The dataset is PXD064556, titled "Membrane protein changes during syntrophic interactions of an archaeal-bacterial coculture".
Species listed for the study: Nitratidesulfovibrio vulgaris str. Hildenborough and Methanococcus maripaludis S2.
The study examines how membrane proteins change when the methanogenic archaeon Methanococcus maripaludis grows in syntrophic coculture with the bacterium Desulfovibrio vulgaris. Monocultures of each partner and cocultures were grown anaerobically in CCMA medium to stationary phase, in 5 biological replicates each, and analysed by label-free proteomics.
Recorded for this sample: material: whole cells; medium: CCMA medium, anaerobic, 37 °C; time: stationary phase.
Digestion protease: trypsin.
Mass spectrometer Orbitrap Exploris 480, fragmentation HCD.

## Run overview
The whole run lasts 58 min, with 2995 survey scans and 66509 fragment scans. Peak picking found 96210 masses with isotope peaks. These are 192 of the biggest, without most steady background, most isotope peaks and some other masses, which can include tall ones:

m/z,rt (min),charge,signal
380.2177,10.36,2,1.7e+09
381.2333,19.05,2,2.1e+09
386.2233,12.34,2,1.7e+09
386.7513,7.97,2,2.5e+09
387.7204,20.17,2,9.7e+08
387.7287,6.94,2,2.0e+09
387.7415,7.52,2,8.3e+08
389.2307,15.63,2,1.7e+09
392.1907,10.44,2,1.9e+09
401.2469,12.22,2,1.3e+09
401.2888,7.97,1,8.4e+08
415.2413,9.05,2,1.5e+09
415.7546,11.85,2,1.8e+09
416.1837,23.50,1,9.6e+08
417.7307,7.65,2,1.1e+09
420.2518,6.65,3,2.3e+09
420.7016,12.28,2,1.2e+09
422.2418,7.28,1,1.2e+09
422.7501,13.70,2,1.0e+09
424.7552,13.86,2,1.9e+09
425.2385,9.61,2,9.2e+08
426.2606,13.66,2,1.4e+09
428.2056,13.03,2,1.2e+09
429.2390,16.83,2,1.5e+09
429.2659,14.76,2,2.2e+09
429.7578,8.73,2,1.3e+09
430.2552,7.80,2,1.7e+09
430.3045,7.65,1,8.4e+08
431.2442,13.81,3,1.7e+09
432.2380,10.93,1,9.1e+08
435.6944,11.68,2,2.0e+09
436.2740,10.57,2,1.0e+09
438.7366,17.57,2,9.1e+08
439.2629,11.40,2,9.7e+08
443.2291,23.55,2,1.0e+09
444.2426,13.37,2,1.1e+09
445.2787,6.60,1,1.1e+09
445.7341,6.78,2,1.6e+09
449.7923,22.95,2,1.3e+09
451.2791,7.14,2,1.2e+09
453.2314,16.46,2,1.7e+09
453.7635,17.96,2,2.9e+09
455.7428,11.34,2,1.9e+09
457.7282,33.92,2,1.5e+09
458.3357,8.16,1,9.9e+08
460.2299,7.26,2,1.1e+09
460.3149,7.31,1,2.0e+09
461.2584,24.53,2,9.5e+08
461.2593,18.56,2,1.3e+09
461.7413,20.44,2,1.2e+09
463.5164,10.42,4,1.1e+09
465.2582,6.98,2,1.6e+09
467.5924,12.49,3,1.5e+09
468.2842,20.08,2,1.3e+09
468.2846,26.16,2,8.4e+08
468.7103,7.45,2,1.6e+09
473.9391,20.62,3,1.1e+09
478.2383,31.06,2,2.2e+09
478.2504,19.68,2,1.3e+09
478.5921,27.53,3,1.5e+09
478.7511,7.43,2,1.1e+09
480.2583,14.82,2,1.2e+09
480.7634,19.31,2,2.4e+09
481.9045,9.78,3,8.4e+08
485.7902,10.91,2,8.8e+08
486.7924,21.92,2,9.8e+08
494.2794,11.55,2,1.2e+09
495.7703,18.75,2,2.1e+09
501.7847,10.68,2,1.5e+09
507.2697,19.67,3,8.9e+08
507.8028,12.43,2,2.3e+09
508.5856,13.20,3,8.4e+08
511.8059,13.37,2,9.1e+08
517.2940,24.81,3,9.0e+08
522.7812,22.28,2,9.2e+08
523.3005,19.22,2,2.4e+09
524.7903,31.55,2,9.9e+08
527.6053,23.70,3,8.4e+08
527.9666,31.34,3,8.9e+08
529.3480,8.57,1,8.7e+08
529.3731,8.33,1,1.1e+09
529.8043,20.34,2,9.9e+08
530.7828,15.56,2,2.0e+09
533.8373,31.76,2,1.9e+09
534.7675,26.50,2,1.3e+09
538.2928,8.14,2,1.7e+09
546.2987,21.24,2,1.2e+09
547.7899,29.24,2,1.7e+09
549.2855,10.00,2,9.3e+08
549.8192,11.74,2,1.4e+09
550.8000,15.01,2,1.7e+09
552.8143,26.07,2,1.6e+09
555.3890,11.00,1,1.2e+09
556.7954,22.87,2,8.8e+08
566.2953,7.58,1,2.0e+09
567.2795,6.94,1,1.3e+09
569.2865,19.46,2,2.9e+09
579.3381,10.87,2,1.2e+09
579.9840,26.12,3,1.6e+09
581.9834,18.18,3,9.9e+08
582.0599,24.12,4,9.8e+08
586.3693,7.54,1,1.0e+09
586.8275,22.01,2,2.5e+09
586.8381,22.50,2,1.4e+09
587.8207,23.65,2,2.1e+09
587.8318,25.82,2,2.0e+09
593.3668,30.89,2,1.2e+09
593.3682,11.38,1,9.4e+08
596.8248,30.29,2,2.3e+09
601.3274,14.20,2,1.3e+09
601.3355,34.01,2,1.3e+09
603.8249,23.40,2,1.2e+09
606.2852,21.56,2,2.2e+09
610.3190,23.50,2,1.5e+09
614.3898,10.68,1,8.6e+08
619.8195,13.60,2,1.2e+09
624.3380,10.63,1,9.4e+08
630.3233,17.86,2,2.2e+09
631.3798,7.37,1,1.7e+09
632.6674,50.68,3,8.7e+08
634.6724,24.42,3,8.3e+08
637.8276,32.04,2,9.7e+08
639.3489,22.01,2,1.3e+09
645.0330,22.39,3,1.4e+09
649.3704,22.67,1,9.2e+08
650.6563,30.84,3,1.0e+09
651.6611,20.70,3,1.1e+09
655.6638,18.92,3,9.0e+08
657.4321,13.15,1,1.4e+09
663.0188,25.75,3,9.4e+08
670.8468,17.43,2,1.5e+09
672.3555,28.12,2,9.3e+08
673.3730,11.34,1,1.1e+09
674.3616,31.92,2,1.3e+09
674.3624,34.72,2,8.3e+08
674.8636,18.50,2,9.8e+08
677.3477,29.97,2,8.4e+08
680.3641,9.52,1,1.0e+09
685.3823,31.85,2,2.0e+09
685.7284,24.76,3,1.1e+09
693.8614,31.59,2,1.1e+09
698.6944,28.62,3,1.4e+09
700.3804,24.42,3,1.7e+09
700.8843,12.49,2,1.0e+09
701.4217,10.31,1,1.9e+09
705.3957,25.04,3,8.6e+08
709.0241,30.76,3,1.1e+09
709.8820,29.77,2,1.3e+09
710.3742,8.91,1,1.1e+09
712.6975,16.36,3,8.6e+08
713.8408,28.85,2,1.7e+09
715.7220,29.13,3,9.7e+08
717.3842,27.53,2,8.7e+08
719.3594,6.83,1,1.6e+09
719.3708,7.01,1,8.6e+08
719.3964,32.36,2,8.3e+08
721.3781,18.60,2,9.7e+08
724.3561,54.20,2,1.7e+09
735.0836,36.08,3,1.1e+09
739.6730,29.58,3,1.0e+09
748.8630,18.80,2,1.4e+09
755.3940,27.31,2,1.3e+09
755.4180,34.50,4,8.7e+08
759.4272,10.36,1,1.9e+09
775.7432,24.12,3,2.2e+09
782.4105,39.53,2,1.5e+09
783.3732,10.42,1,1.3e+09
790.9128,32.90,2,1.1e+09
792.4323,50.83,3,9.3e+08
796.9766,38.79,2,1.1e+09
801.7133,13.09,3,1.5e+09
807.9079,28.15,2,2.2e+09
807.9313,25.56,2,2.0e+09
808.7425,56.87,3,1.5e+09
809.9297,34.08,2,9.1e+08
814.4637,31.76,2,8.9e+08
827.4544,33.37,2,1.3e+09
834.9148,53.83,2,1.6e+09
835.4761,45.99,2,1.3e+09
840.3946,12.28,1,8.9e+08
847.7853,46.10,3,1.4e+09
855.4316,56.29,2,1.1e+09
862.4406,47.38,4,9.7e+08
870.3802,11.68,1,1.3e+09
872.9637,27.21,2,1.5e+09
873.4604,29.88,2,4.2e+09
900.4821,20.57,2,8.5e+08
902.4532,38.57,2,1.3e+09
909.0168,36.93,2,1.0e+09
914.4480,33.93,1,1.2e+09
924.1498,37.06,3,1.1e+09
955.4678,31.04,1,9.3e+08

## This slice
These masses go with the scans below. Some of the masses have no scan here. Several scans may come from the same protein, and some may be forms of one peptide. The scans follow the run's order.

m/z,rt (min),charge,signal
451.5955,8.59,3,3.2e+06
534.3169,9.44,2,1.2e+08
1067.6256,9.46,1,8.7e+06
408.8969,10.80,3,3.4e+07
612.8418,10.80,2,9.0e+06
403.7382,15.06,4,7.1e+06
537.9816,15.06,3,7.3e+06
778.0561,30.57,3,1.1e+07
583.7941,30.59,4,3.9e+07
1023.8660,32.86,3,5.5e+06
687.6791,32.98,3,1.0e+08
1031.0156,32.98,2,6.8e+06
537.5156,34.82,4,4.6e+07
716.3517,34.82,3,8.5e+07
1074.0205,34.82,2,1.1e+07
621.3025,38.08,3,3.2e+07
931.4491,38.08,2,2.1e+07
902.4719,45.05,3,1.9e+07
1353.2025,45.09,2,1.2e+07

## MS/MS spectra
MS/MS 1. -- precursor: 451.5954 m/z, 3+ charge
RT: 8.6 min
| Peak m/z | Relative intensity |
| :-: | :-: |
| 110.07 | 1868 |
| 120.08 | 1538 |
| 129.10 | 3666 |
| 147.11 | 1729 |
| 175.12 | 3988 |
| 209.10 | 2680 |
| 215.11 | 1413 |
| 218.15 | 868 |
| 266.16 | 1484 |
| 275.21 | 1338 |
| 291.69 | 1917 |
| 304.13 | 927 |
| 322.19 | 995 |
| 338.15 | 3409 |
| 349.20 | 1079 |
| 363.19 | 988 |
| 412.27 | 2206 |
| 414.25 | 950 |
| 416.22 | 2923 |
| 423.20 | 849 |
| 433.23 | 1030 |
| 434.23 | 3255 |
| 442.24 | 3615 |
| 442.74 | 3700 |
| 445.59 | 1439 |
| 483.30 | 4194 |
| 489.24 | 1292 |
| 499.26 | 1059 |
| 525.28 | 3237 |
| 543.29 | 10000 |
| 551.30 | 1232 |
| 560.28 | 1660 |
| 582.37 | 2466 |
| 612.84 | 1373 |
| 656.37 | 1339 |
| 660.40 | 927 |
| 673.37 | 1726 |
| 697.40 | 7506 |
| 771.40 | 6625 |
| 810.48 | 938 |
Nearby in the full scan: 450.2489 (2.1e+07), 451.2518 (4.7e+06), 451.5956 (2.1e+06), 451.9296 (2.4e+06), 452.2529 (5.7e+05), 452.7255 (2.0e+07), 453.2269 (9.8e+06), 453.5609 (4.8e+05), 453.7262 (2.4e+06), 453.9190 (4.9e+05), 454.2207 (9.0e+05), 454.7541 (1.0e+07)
Identified fragments: 147.11 is y1 +K, 275.21 is y2 +K, 412.27 is y3 +H, 483.30 is y4 +A, 582.37 is y5 +V, 291.69 is y5++, 697.40 is y6 +D, 349.20 is y6++, 810.48 is y7 +I, 442.24 is b4, 543.29 is b5 +T, 656.37 is b6 +I, 771.40 is b7 +D, 129.10 is y1-H2O, 525.28 is b5-H2O, 414.25 is a4, 445.59 is parent-H2O+++, 209.10 is AH internal, 266.16 is HK internal, 423.20 is DVAH internal, 110.07 is imm H
Best candidate: ERGVTIDVAHKK - secure

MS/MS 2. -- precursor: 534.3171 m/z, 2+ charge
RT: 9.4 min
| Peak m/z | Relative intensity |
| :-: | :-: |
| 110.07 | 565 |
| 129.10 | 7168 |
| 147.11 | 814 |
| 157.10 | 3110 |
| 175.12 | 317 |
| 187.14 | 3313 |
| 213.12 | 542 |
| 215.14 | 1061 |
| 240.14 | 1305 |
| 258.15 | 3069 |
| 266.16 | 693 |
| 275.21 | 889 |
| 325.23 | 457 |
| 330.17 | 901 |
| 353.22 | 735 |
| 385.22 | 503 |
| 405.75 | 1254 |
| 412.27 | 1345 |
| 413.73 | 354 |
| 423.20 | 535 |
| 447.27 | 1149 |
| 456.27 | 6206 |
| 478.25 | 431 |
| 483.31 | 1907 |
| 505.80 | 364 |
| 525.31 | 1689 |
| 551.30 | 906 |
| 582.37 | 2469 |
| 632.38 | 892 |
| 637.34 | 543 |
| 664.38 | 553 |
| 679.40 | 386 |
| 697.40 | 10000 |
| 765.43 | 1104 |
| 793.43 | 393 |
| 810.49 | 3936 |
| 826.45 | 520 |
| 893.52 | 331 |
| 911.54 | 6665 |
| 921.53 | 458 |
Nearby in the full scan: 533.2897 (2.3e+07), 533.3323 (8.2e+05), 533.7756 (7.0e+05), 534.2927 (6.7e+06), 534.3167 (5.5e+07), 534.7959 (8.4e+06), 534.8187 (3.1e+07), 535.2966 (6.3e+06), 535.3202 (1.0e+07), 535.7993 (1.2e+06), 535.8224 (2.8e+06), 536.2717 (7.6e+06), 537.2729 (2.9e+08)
Relative to scan 1, this peptide measures about 285.14 Da lighter. Shared peaks include scan 1's y1, y2, y3, y4, y5, y6 and y7. Shifted by that mass: scan 1's b4 to 157.10 (b2 here), b5 to 258.15 (b3 here).
Identified fragments: 147.11 is y1 +K, 275.21 is y2 +K, 412.27 is y3 +H, 483.31 is y4 +A, 582.37 is y5 +V, 697.40 is y6 +D, 810.49 is y7 +I, 405.75 is y7++, 911.54 is y8 +T, 456.27 is y8++, 505.80 is y9++ +V, 157.10 is b2 +GV, 258.15 is b3 +T, 793.43 is b8, 921.53 is b9 +K, 679.40 is y6-H2O, 893.52 is y8-H2O, 447.27 is y8-H2O++, 240.14 is b3-H2O, 353.22 is b4-H2O, 129.10 is a2, 765.43 is a8, 525.31 is parent-H2O++, 187.14 is TI-CO internal, 215.14 is TI internal, 266.16 is HK internal, 330.17 is TID internal, 423.20 is DVAH internal, 110.07 is imm H
Best candidate: GVTIDVAHKK - secure

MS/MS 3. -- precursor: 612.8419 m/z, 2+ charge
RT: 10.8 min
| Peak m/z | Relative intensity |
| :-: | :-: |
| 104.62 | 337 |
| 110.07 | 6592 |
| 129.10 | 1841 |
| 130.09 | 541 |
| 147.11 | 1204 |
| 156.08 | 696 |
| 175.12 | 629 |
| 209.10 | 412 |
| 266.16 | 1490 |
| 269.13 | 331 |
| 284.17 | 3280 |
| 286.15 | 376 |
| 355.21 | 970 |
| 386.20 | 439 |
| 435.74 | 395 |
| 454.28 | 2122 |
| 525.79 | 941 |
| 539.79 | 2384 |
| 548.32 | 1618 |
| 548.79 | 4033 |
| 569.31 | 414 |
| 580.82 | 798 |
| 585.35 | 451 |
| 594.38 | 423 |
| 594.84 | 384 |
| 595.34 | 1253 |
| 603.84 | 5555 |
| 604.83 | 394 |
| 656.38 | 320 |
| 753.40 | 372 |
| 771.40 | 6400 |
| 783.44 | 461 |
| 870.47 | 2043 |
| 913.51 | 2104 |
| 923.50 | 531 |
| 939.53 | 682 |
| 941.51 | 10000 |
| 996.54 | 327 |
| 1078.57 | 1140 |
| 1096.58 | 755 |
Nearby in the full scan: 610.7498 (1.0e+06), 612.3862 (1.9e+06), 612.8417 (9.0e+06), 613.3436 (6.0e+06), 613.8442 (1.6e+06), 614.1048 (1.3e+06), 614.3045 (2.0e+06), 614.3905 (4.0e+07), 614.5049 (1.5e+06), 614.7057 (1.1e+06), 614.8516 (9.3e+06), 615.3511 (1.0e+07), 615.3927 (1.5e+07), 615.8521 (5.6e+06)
Relative to scan 1, the neutral mass is about 128.10 Da lighter. Recurring here: scan 1's b6, b7 and y1. Shifted by that mass: that scan's y3 to 284.17 (y2 here), y4 to 355.21 (y3 here), y5 to 454.28 (y4 here), y6 to 569.31 (y5 here).
Identified fragments: 147.11 is y1 +K, 284.17 is y2 +H, 355.21 is y3 +A, 454.28 is y4 +V, 569.31 is y5 +D, 783.44 is y7 +TI, 939.53 is y9 +GV, 548.32 is y10++ +R, 286.15 is b2 +ER, 656.38 is b6, 771.40 is b7 +D, 386.20 is b7++, 870.47 is b8 +V, 435.74 is b8++, 941.51 is b9 +A, 1078.57 is b10 +H, 539.79 is b10++, 129.10 is y1-H2O, 130.09 is y1-NH3, 266.16 is y2-H2O, 269.13 is b2-NH3, 923.50 is b9-H2O, 913.51 is a9, 603.84 is parent-H2O++, 209.10 is AH internal, 110.07 is imm H
Best candidate: ERGVTIDVAHK - secure

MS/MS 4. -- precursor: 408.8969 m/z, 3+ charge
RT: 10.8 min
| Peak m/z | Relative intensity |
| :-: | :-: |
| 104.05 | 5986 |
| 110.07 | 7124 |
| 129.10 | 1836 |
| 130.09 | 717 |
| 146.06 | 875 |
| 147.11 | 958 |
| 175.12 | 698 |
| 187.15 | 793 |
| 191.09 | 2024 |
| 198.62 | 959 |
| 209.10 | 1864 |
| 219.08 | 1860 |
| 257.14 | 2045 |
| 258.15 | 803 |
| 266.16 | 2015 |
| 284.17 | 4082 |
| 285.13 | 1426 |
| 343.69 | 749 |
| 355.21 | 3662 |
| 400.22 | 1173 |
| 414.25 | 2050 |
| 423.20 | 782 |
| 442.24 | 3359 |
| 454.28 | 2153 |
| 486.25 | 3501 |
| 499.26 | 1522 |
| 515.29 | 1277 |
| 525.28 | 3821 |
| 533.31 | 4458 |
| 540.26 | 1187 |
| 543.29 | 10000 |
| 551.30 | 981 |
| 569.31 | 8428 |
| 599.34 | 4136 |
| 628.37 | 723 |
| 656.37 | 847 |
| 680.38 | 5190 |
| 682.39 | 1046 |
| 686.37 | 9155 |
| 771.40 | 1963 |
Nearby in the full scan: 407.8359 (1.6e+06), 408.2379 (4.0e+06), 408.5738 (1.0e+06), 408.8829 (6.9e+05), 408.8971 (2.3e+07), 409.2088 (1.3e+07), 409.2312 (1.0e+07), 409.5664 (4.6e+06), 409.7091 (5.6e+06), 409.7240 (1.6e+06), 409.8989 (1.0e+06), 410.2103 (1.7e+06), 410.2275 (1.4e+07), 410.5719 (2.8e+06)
The same neutral mass as scan 3, in a different charge state and at about the same time. Shared peaks include that scan's b6, b7, y1, y2, y3, y4 and y5.
Identified fragments: 147.11 is y1 +K, 284.17 is y2 +H, 355.21 is y3 +A, 454.28 is y4 +V, 569.31 is y5 +D, 682.39 is y6 +I, 442.24 is b4, 543.29 is b5 +T, 656.37 is b6 +I, 771.40 is b7 +D, 129.10 is y1-H2O, 130.09 is y1-NH3, 266.16 is y2-H2O, 551.30 is y5-H2O, 525.28 is b5-H2O, 414.25 is a4, 515.29 is a5, 209.10 is AH internal, 423.20 is DVAH internal, 110.07 is imm H
Best candidate: ERGVTIDVAHK - secure

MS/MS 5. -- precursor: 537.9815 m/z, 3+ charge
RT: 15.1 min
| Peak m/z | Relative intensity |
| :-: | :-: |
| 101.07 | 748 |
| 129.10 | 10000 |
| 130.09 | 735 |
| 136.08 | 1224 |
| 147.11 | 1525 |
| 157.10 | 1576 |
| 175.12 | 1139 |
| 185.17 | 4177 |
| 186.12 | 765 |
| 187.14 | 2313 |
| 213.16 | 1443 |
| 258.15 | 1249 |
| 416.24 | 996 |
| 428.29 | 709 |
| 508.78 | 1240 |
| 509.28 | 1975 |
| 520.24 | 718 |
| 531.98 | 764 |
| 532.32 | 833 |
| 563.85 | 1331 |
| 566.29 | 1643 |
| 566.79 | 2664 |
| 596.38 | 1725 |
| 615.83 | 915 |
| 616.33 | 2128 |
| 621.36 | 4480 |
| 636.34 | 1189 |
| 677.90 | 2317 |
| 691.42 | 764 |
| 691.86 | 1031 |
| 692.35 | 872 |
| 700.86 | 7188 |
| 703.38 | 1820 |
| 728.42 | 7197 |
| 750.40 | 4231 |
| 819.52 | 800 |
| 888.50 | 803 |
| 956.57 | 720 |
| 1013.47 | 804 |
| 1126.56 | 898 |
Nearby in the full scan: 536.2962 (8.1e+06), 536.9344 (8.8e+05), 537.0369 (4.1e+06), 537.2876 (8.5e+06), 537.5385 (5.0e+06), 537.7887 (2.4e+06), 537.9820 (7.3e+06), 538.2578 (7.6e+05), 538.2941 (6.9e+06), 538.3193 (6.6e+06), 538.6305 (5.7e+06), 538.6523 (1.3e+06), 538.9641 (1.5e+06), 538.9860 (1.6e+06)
Against scan 2, this peptide measures about 544.30 Da heavier. Shared peaks include that scan's b2, b3 and y1. Moved by the same mass, divided by the ion's charge: scan 2's y2 to 819.52 (y7 here), y3 to 956.57 (y8 here), y7++ to 677.90 (y12++ here), y8++ to 728.42 (y13++ here).
Identified fragments: 147.11 is y1 +K, 691.42 is y6, 819.52 is y7 +K, 956.57 is y8 +H, 563.85 is y10++ +VA, 621.36 is y11++ +D, 677.90 is y12++ +I, 728.42 is y13++ +T, 157.10 is b2 +GV, 258.15 is b3 +T, 130.09 is y1-NH3, 129.10 is a2, 531.98 is parent-H2O+++, 532.32 is parent-H2O+++ iso1
Best candidate: GVTIDVAHKKFPTAK - secure

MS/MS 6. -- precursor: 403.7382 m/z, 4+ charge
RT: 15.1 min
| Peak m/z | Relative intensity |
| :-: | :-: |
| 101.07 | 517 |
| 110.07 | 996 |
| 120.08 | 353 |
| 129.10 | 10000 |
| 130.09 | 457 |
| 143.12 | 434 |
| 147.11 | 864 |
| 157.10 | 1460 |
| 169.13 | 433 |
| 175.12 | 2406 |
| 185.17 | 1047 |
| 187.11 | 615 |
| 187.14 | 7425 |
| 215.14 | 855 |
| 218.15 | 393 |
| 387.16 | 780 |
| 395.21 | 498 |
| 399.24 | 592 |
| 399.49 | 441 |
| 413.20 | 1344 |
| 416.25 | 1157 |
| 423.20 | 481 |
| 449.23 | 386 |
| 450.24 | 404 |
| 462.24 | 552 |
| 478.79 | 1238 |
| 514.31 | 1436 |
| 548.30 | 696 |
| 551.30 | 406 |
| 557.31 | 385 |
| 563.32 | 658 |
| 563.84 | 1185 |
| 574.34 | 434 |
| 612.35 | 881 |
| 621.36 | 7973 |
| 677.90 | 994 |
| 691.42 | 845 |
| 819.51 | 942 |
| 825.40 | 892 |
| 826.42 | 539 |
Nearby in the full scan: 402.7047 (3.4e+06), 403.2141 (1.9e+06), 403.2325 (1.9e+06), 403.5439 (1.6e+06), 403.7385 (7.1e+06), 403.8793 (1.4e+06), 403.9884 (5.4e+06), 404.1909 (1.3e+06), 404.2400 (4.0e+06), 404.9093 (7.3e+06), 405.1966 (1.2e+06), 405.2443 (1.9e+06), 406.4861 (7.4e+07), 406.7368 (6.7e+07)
The same neutral mass as scan 5, in a different charge state and at about the same time. Shared peaks include that scan's b2, y1, y6, y7, y10++, y11++ and y12++.
Identified fragments: 147.11 is y1 +K, 218.15 is y2 +A, 416.25 is y4 +PT, 563.32 is y5 +F, 691.42 is y6 +K, 819.51 is y7 +K, 478.79 is y8++ +H, 514.31 is y9++ +A, 563.84 is y10++ +V, 621.36 is y11++ +D, 677.90 is y12++ +I, 157.10 is b2 +GV, 130.09 is y1-NH3, 612.35 is y11-H2O++, 129.10 is a2, 399.24 is parent-H2O++++, 187.14 is TI-CO internal, 215.14 is TI internal, 423.20 is DVAH internal, 110.07 is imm H, 120.08 is imm F, 399.49 is parent-H2O++++ iso1
Best candidate: GVTIDVAHKKFPTAK - secure

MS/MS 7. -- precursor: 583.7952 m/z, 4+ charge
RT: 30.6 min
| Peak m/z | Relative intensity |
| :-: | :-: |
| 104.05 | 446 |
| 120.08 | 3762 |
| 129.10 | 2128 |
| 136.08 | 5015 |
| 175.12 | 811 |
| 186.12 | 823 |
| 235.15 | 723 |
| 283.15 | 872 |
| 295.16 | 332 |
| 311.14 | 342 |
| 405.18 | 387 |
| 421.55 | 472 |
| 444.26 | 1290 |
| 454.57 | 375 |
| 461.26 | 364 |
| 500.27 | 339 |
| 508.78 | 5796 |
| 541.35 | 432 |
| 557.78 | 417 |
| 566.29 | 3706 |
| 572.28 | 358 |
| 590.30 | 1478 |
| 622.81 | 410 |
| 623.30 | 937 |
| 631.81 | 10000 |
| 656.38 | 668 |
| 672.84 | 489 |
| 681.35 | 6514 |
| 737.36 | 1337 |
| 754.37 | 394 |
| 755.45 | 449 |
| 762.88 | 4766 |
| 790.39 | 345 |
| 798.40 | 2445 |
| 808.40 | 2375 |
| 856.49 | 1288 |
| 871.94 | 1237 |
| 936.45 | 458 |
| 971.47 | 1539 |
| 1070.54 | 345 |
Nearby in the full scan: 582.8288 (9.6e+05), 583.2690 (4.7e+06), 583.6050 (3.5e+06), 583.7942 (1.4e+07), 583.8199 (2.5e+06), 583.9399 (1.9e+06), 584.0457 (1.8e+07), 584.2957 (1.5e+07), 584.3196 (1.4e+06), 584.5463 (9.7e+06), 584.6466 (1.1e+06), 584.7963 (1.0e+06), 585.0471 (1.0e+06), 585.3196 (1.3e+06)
Identified fragments: 175.12 is y1 +R, 295.16 is y4++ +ERE, 508.78 is y8++, 566.29 is y9++ +D, 631.81 is y10++ +M, 421.55 is y10+++, 681.35 is y11++ +V, 454.57 is y11+++, 762.88 is y12++ +Y, 798.40 is y13++ +A, 871.94 is y14++ +F, 936.45 is y15++ +E, 186.12 is b2 +GK, 461.26 is b5 +AGF, 590.30 is b6 +E, 737.36 is b7 +F, 808.40 is b8 +A, 971.47 is b9 +Y, 1070.54 is b10 +V, 500.27 is y8-NH3++, 557.78 is y9-NH3++, 622.81 is y10-H2O++, 623.30 is y10-NH3++, 672.84 is y11-NH3++, 754.37 is y12-NH3++, 572.28 is b6-H2O, 790.39 is b8-H2O, 405.18 is AGFE internal, 104.05 is imm M, 120.08 is imm F, 136.08 is imm Y
Best candidate: GKAGFEFAYVMDGLKEERER - secure

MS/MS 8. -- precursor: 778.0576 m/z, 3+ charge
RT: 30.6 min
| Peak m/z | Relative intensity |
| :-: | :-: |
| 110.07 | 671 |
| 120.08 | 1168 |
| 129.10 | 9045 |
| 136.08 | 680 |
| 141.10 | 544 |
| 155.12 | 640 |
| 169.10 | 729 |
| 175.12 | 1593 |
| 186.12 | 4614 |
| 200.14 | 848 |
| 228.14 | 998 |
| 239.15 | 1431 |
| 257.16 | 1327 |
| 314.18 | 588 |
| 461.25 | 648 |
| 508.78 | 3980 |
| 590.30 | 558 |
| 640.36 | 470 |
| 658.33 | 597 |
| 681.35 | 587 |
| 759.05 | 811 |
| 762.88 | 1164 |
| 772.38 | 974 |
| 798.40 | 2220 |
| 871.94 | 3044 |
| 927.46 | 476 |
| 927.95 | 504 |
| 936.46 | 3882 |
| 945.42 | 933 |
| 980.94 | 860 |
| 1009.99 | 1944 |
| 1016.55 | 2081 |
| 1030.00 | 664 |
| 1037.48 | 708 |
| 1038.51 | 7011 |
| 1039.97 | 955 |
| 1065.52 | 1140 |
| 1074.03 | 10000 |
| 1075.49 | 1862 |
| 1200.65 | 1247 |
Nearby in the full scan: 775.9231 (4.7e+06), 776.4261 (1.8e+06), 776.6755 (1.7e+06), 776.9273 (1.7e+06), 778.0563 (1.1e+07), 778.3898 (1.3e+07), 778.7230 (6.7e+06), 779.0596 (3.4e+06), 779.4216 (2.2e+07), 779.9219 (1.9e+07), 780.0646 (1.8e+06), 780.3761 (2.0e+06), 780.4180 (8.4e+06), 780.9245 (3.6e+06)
Same neutral mass as scan 7, at another charge and at about the same time. Shared peaks include scan 7's b6, y1, y8++, y11++, y12++, y13++, y14++ and y15++.
Identified fragments: 175.12 is y1 +R, 1016.55 is y8, 508.78 is y8++, 681.35 is y11++ +VMD, 762.88 is y12++ +Y, 798.40 is y13++ +A, 871.94 is y14++ +F, 936.46 is y15++ +E, 1009.99 is y16++ +F, 1038.51 is y17++ +G, 1074.03 is y18++ +A, 759.05 is y19+++ +K, 186.12 is b2 +GK, 257.16 is b3 +A, 314.18 is b4 +G, 461.25 is b5 +F, 590.30 is b6 +E, 927.46 is y15-H2O++, 169.10 is b2-NH3, 239.15 is b3-H2O, 927.95 is b17-H2O++, 772.38 is parent-NH3+++, 200.14 is KA internal, 120.08 is imm F, 136.08 is imm Y
Best candidate: GKAGFEFAYVMDGLKEERER - secure

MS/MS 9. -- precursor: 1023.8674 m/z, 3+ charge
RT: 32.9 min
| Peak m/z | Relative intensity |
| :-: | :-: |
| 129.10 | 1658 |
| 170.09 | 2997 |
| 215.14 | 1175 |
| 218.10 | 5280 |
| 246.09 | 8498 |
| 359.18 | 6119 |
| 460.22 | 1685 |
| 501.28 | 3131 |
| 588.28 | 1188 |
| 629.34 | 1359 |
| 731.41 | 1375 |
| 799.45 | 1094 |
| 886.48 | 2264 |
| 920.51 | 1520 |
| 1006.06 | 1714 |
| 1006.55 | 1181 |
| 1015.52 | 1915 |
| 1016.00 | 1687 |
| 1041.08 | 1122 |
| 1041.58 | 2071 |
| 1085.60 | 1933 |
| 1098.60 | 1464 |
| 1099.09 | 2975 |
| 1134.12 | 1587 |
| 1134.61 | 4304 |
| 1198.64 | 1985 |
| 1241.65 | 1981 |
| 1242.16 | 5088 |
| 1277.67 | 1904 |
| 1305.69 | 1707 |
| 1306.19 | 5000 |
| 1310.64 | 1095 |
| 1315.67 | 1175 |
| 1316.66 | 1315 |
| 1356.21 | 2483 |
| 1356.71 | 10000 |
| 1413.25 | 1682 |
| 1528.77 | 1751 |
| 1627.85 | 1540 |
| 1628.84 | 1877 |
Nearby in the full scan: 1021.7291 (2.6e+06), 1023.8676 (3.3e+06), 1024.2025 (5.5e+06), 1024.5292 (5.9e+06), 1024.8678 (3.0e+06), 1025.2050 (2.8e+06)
Identified fragments: 501.28 is y4, 629.34 is y5 +Q, 799.45 is y7 +GI, 886.48 is y8 +S, 1085.60 is y10 +AK, 1315.67 is y12 +DD, 1528.77 is y14 +NV, 1627.85 is y15 +V, 920.51 is y17++ +LV, 1041.08 is y20++ +AAV, 1098.60 is y21++ +D, 1134.12 is y22++ +A, 1241.65 is y24++ +SQ, 1305.69 is y26++ +GA, 1356.21 is y27++ +T, 246.09 is b2 +NM, 359.18 is b3 +I, 460.22 is b4 +T, 588.28 is b6 +GA, 218.10 is a2, 215.14 is IT internal, 1041.58 is y20++ iso1, 1242.16 is y24++ iso1, 1306.19 is y26++ iso1, 1628.84 is y15 iso1
Best candidate: NMITGASQADAAVLVVNVDDAKSGIQPQTR - secure

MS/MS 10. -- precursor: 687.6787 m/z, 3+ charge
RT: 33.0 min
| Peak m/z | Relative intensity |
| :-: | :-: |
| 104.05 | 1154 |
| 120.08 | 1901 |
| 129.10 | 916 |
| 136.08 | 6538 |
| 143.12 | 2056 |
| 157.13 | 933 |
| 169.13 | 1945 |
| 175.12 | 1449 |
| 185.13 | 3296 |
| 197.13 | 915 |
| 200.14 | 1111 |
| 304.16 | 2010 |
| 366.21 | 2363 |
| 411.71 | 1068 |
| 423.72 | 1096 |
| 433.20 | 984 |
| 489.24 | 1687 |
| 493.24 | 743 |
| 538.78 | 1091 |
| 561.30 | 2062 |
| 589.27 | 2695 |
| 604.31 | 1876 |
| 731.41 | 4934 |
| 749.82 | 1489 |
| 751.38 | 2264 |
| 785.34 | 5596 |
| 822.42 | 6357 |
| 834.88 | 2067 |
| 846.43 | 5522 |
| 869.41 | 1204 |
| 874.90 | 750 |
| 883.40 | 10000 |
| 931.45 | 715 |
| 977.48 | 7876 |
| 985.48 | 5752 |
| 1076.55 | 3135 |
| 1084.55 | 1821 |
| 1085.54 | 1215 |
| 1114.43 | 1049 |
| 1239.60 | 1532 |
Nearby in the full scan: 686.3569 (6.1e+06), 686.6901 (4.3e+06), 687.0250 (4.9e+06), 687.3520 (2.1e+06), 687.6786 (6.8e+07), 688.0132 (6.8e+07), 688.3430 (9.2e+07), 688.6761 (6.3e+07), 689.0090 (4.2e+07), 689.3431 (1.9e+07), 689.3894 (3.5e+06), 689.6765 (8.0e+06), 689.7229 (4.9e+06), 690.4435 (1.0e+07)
Identified fragments: 175.12 is y1 +R, 304.16 is y2 +E, 433.20 is y3 +E, 561.30 is y4 +K, 731.41 is y6 +GL, 366.21 is y6++, 846.43 is y7 +D, 423.72 is y7++, 977.48 is y8 +M, 489.24 is y8++, 1076.55 is y9 +V, 538.78 is y9++, 1239.60 is y10 +Y, 931.45 is y16++, 200.14 is b2 +GK[Methyl], 604.31 is b6, 751.38 is b7 +F, 822.42 is b8 +A, 411.71 is b8++, 985.48 is b9 +Y, 493.24 is b9++, 1084.55 is b10 +V, 104.05 is imm M, 120.08 is imm F, 136.08 is imm Y
Best candidate: GK[Methyl]AGFEFAYVMDGLKEER - probable

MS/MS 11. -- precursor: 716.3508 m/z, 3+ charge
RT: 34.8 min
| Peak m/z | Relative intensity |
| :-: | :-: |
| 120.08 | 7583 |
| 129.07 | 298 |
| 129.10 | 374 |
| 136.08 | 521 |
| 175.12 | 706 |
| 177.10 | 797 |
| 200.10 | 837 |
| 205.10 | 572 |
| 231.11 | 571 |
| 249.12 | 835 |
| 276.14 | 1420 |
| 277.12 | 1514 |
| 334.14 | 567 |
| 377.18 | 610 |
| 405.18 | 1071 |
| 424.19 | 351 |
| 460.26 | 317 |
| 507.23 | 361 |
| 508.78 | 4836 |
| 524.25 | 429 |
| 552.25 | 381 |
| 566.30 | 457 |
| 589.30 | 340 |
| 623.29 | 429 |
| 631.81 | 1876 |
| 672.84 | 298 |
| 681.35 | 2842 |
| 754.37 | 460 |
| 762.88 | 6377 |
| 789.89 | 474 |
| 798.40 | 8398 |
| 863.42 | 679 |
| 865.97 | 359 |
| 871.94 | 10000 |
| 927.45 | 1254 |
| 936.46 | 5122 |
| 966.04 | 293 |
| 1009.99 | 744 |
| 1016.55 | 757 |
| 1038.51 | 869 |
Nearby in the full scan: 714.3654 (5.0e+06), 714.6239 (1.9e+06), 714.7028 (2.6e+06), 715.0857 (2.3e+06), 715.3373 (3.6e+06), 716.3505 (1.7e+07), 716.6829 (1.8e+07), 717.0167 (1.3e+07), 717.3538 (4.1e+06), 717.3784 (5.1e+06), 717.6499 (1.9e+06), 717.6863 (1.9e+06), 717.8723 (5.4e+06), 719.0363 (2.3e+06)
Compared with scan 8, the neutral mass is about 185.12 Da lighter. Recurring here: that scan's y8++, y11++, y12++, y13++, y14++, y15++, y16++ and y17++. Moved by the same mass: that scan's b4 to 129.07 (b2 here), b5 to 276.14 (b3 here), b6 to 405.18 (b4 here).
Identified fragments: 175.12 is y1 +R, 460.26 is y3 +RE, 589.30 is y4 +E, 1016.55 is y8, 508.78 is y8++, 566.30 is y9++ +D, 631.81 is y10++ +M, 681.35 is y11++ +V, 762.88 is y12++ +Y, 798.40 is y13++ +A, 871.94 is y14++ +F, 936.46 is y15++ +E, 1009.99 is y16++ +F, 1038.51 is y17++ +G, 129.07 is b2 +AG, 276.14 is b3 +F, 405.18 is b4 +E, 552.25 is b5 +F, 623.29 is b6 +A, 672.84 is y11-NH3++, 754.37 is y12-NH3++, 789.89 is y13-NH3++, 863.42 is y14-NH3++, 927.45 is y15-H2O++, 377.18 is a4, 524.25 is a5, 177.10 is GF-CO internal, 205.10 is GF internal, 249.12 is FE-CO internal, 277.12 is FE internal, 334.14 is GFE internal, 424.19 is FEF internal, 120.08 is imm F, 136.08 is imm Y
Best candidate: AGFEFAYVMDGLKEERER - secure

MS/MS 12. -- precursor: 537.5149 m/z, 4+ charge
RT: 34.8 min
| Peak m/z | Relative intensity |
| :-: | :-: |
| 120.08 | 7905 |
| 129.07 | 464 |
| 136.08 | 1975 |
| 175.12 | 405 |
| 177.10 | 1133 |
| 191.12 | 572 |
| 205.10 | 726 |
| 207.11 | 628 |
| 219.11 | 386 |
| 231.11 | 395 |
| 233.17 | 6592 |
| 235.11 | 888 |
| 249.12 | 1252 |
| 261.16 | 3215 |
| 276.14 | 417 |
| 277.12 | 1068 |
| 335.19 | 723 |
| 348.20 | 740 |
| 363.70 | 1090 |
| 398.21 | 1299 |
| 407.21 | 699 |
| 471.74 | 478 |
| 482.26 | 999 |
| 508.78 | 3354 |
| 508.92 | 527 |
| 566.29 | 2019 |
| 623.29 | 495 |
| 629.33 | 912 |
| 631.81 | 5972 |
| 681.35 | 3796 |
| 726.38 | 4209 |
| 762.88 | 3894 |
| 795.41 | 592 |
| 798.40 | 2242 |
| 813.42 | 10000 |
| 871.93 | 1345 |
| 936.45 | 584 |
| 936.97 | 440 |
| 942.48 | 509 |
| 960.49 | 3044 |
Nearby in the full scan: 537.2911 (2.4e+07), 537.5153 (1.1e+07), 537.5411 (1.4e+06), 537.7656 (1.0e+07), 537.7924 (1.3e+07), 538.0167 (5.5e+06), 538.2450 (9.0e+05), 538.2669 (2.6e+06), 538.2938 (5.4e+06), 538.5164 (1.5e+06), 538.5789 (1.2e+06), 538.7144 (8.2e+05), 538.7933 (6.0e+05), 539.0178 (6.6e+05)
The same neutral mass as scan 11, in a different charge state and at about the same time. The peaks in common include that scan's y8++, y9++, y10++, y11++, y12++, y13++, y14++ and y15++.
Identified fragments: 175.12 is y1 +R, 508.78 is y8++, 566.29 is y9++ +D, 631.81 is y10++ +M, 681.35 is y11++ +V, 762.88 is y12++ +Y, 508.92 is y12+++, 798.40 is y13++ +A, 871.93 is y14++ +F, 936.45 is y15++ +E, 129.07 is b2 +AG, 276.14 is b3 +F, 177.10 is GF-CO internal, 191.12 is FA-CO internal, 205.10 is GF internal, 207.11 is AY-CO internal, 219.11 is FA internal, 235.11 is AY internal, 249.12 is FE-CO internal, 277.12 is FE internal, 120.08 is imm F, 136.08 is imm Y
Best candidate: AGFEFAYVMDGLKEERER - secure
Likely interfering peptide: IFSPFFSTK, charge 2, m/z 537.29; its peaks: 261.16 is b2, 335.19 is y3, 482.26 is y4, 629.33 is y5, 726.38 is y6, 813.42 is y7, 960.49 is y8

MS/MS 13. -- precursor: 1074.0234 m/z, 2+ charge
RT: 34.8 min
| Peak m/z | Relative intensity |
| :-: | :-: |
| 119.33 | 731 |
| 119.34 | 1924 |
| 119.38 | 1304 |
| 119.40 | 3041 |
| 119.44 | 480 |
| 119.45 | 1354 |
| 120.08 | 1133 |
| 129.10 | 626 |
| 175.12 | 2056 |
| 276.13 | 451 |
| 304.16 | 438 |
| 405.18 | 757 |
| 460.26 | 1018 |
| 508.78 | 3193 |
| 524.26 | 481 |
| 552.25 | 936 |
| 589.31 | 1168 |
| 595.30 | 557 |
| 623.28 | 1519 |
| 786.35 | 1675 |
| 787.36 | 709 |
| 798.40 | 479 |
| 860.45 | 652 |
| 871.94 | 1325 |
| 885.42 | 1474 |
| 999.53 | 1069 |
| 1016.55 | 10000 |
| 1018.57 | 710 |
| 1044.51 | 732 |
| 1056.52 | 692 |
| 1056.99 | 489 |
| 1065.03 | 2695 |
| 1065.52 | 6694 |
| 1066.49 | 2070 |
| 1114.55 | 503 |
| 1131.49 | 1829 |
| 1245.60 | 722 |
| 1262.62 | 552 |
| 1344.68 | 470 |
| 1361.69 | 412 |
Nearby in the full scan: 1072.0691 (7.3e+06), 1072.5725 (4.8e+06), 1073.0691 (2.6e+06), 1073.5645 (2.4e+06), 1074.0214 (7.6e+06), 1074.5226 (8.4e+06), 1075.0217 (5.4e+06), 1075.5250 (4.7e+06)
The same neutral mass as scan 11, in a different charge state and at about the same time. Recurring here: scan 11's b5, b6, y1, y3, y4, y8, y13++ and y14++.
Identified fragments: 175.12 is y1 +R, 304.16 is y2 +E, 460.26 is y3 +R, 589.31 is y4 +E, 1016.55 is y8, 1262.62 is y10 +MD, 1361.69 is y11 +V, 798.40 is y13++ +AY, 871.94 is y14++ +F, 276.13 is b3 +AGF, 405.18 is b4 +E, 552.25 is b5 +F, 623.28 is b6 +A, 786.35 is b7 +Y, 885.42 is b8 +V, 1131.49 is b10 +MD, 999.53 is y8-NH3, 1114.55 is y9-NH3, 1245.60 is y10-NH3, 1065.52 is parent-NH3++, 120.08 is imm F
Best candidate: AGFEFAYVMDGLKEERER - secure

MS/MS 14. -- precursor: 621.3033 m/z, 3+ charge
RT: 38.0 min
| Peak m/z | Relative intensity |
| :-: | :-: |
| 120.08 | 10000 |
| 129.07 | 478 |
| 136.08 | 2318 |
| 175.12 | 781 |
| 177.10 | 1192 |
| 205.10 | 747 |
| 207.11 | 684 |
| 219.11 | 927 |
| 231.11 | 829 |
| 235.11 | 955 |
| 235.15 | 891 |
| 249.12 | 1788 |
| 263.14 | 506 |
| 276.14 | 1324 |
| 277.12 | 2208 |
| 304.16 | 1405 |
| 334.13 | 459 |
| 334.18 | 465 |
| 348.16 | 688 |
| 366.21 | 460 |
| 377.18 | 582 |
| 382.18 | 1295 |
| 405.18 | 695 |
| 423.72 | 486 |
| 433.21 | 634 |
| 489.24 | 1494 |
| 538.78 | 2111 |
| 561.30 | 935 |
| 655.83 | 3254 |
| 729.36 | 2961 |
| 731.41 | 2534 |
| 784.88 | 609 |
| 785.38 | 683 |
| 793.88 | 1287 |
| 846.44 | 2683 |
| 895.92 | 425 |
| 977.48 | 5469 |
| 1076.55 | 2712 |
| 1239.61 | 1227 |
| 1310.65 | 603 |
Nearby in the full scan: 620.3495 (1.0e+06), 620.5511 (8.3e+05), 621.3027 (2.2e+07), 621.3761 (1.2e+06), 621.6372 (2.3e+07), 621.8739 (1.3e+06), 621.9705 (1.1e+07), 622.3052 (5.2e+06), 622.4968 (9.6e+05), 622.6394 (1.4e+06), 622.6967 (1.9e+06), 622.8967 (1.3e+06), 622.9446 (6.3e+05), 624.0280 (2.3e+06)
Relative to scan 12, the neutral mass is about 285.14 Da lighter. Recurring here: that scan's b2, b3 and y1. Shifted by that mass, divided by the ion's charge: that scan's y8++ to 366.21 (y6++ here), y9++ to 423.72 (y7++ here), y10++ to 489.24 (y8++ here), y11++ to 538.78 (y9++ here), y13++ to 655.83 (y11++ here).
Identified fragments: 175.12 is y1 +R, 304.16 is y2 +E, 433.21 is y3 +E, 561.30 is y4 +K, 731.41 is y6 +GL, 366.21 is y6++, 846.44 is y7 +D, 423.72 is y7++, 977.48 is y8 +M, 489.24 is y8++, 1076.55 is y9 +V, 538.78 is y9++, 1239.61 is y10 +Y, 1310.65 is y11 +A, 655.83 is y11++, 729.36 is y12++ +F, 793.88 is y13++ +E, 895.92 is y15++ +GF, 129.07 is b2 +AG, 276.14 is b3 +F, 405.18 is b4 +E, 784.88 is y13-H2O++, 377.18 is a4, 177.10 is GF-CO internal, 205.10 is GF internal, 207.11 is AY-CO internal, 219.11 is FA internal, 235.11 is AY internal, 235.15 is YV-CO internal, 249.12 is FE-CO internal, 263.14 is YV internal, 277.12 is FE internal, 348.16 is EFA internal, 382.18 is FAY internal, 120.08 is imm F, 136.08 is imm Y, 785.38 is y13-H2O++ iso1
Best candidate: AGFEFAYVMDGLKEER - secure

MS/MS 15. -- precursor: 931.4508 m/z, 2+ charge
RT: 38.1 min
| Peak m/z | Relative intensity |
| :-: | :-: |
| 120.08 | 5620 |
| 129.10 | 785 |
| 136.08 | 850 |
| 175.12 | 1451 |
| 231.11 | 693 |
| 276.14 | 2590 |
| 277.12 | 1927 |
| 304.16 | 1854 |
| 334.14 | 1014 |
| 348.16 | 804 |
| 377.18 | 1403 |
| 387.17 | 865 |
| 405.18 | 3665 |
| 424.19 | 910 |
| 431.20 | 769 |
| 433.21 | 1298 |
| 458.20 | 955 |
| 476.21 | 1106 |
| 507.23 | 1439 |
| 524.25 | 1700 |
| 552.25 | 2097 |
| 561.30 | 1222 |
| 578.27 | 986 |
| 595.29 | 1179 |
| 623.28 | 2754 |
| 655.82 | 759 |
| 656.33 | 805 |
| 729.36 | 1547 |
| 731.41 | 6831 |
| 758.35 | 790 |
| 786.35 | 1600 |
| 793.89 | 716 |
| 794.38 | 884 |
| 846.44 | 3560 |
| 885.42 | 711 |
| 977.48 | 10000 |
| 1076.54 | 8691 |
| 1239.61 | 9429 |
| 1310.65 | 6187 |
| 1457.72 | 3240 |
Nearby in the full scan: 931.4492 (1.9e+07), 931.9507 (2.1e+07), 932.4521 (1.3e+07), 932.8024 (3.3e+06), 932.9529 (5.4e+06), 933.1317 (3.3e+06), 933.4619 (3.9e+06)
The same neutral mass as scan 14, in a different charge state and at about the same time. Recurring here: that scan's y7, y8, y9, y10, y11, y11++, y12++ and y13++.
Identified fragments: 175.12 is y1 +R, 304.16 is y2 +E, 433.21 is y3 +E, 561.30 is y4 +K, 731.41 is y6 +GL, 846.44 is y7 +D, 977.48 is y8 +M, 1076.54 is y9 +V, 1239.61 is y10 +Y, 1310.65 is y11 +A, 655.82 is y11++, 1457.72 is y12 +F, 729.36 is y12++, 793.89 is y13++ +E, 276.14 is b3 +AGF, 405.18 is b4 +E, 552.25 is b5 +F, 623.28 is b6 +A, 786.35 is b7 +Y, 885.42 is b8 +V, 387.17 is b4-H2O, 377.18 is a4, 524.25 is a5, 595.29 is a6, 758.35 is a7, 277.12 is FE internal, 334.14 is GFE internal, 348.16 is EFA internal, 424.19 is FEF internal, 120.08 is imm F, 136.08 is imm Y, 656.33 is y11++ iso1
Best candidate: AGFEFAYVMDGLKEER - secure

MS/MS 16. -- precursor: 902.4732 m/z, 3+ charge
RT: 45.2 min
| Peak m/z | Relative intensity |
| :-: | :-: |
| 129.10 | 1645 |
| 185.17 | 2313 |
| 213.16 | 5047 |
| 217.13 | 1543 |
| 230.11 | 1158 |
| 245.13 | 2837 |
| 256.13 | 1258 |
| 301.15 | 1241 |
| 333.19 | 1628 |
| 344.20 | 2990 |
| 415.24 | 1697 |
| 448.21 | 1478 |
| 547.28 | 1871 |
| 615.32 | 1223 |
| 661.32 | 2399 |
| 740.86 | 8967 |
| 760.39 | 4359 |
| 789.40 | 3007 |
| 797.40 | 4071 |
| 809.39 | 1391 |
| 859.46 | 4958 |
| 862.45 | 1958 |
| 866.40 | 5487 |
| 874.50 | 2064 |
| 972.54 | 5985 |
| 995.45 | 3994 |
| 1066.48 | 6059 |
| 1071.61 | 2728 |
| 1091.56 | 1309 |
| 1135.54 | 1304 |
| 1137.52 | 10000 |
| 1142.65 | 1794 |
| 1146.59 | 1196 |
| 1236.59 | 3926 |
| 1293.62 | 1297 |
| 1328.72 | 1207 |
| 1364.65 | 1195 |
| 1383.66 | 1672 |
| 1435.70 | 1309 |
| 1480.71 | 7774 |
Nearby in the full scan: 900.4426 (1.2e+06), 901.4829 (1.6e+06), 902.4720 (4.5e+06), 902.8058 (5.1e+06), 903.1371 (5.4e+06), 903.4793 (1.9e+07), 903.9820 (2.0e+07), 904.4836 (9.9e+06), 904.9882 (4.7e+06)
Identified fragments: 448.21 is y4, 661.32 is y6 +NV, 760.39 is y7 +V, 859.46 is y8 +V, 972.54 is y9 +L, 1071.61 is y10 +V, 1142.65 is y11 +A, 1328.72 is y13 +DA, 862.45 is b7, 1091.56 is b10 +TGA, 129.10 is y1-H2O, 301.15 is b5-NH3++, 809.39 is b16-NH3++, 230.11 is TGA internal
Best candidate: DFIKNMITGASQADAAVLVVNVDDAK - probable
Likely interfering peptide: SPAIAASAMATVDELSGGR, charge 2, m/z 902.45; its peaks: 256.13 is b3, 1135.54 is y11, 1293.62 is y13, 1364.65 is y14, 1435.70 is y15

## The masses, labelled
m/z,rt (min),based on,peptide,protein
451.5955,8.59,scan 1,ERGVTIDVAHKK,tuf
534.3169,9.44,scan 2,GVTIDVAHKK,tuf
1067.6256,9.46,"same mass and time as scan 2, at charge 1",GVTIDVAHKK,tuf
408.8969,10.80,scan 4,ERGVTIDVAHK,tuf
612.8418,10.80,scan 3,ERGVTIDVAHK,tuf
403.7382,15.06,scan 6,GVTIDVAHKKFPTAK,tuf
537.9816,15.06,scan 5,GVTIDVAHKKFPTAK,tuf
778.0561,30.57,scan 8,GKAGFEFAYVMDGLKEERER,tuf
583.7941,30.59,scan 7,GKAGFEFAYVMDGLKEERER,tuf
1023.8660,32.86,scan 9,NMITGASQADAAVLVVNVDDAKSGIQPQTR,tuf
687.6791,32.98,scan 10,GK[Methyl]AGFEFAYVMDGLKEER,tuf
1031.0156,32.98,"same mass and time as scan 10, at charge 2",GK[Methyl]AGFEFAYVMDGLKEER,tuf
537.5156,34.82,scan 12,AGFEFAYVMDGLKEERER,tuf
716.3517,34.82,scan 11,AGFEFAYVMDGLKEERER,tuf
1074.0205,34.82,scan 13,AGFEFAYVMDGLKEERER,tuf
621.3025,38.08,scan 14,AGFEFAYVMDGLKEER,tuf
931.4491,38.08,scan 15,AGFEFAYVMDGLKEER,tuf
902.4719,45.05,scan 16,DFIKNMITGASQADAAVLVVNVDDAK,tuf
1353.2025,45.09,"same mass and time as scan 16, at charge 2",DFIKNMITGASQADAAVLVVNVDDAK,tuf

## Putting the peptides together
- Scans 1, 2, 3, 4, 5, 6, 7, 8, 9, 10, 11, 12, 13, 14, 15 and 16: 10 peptides of Elongation factor 1-alpha (tuf, Q6LXI1, Methanococcus maripaludis). These scans cover residues 50-84 and 97-130 of its 428 residues.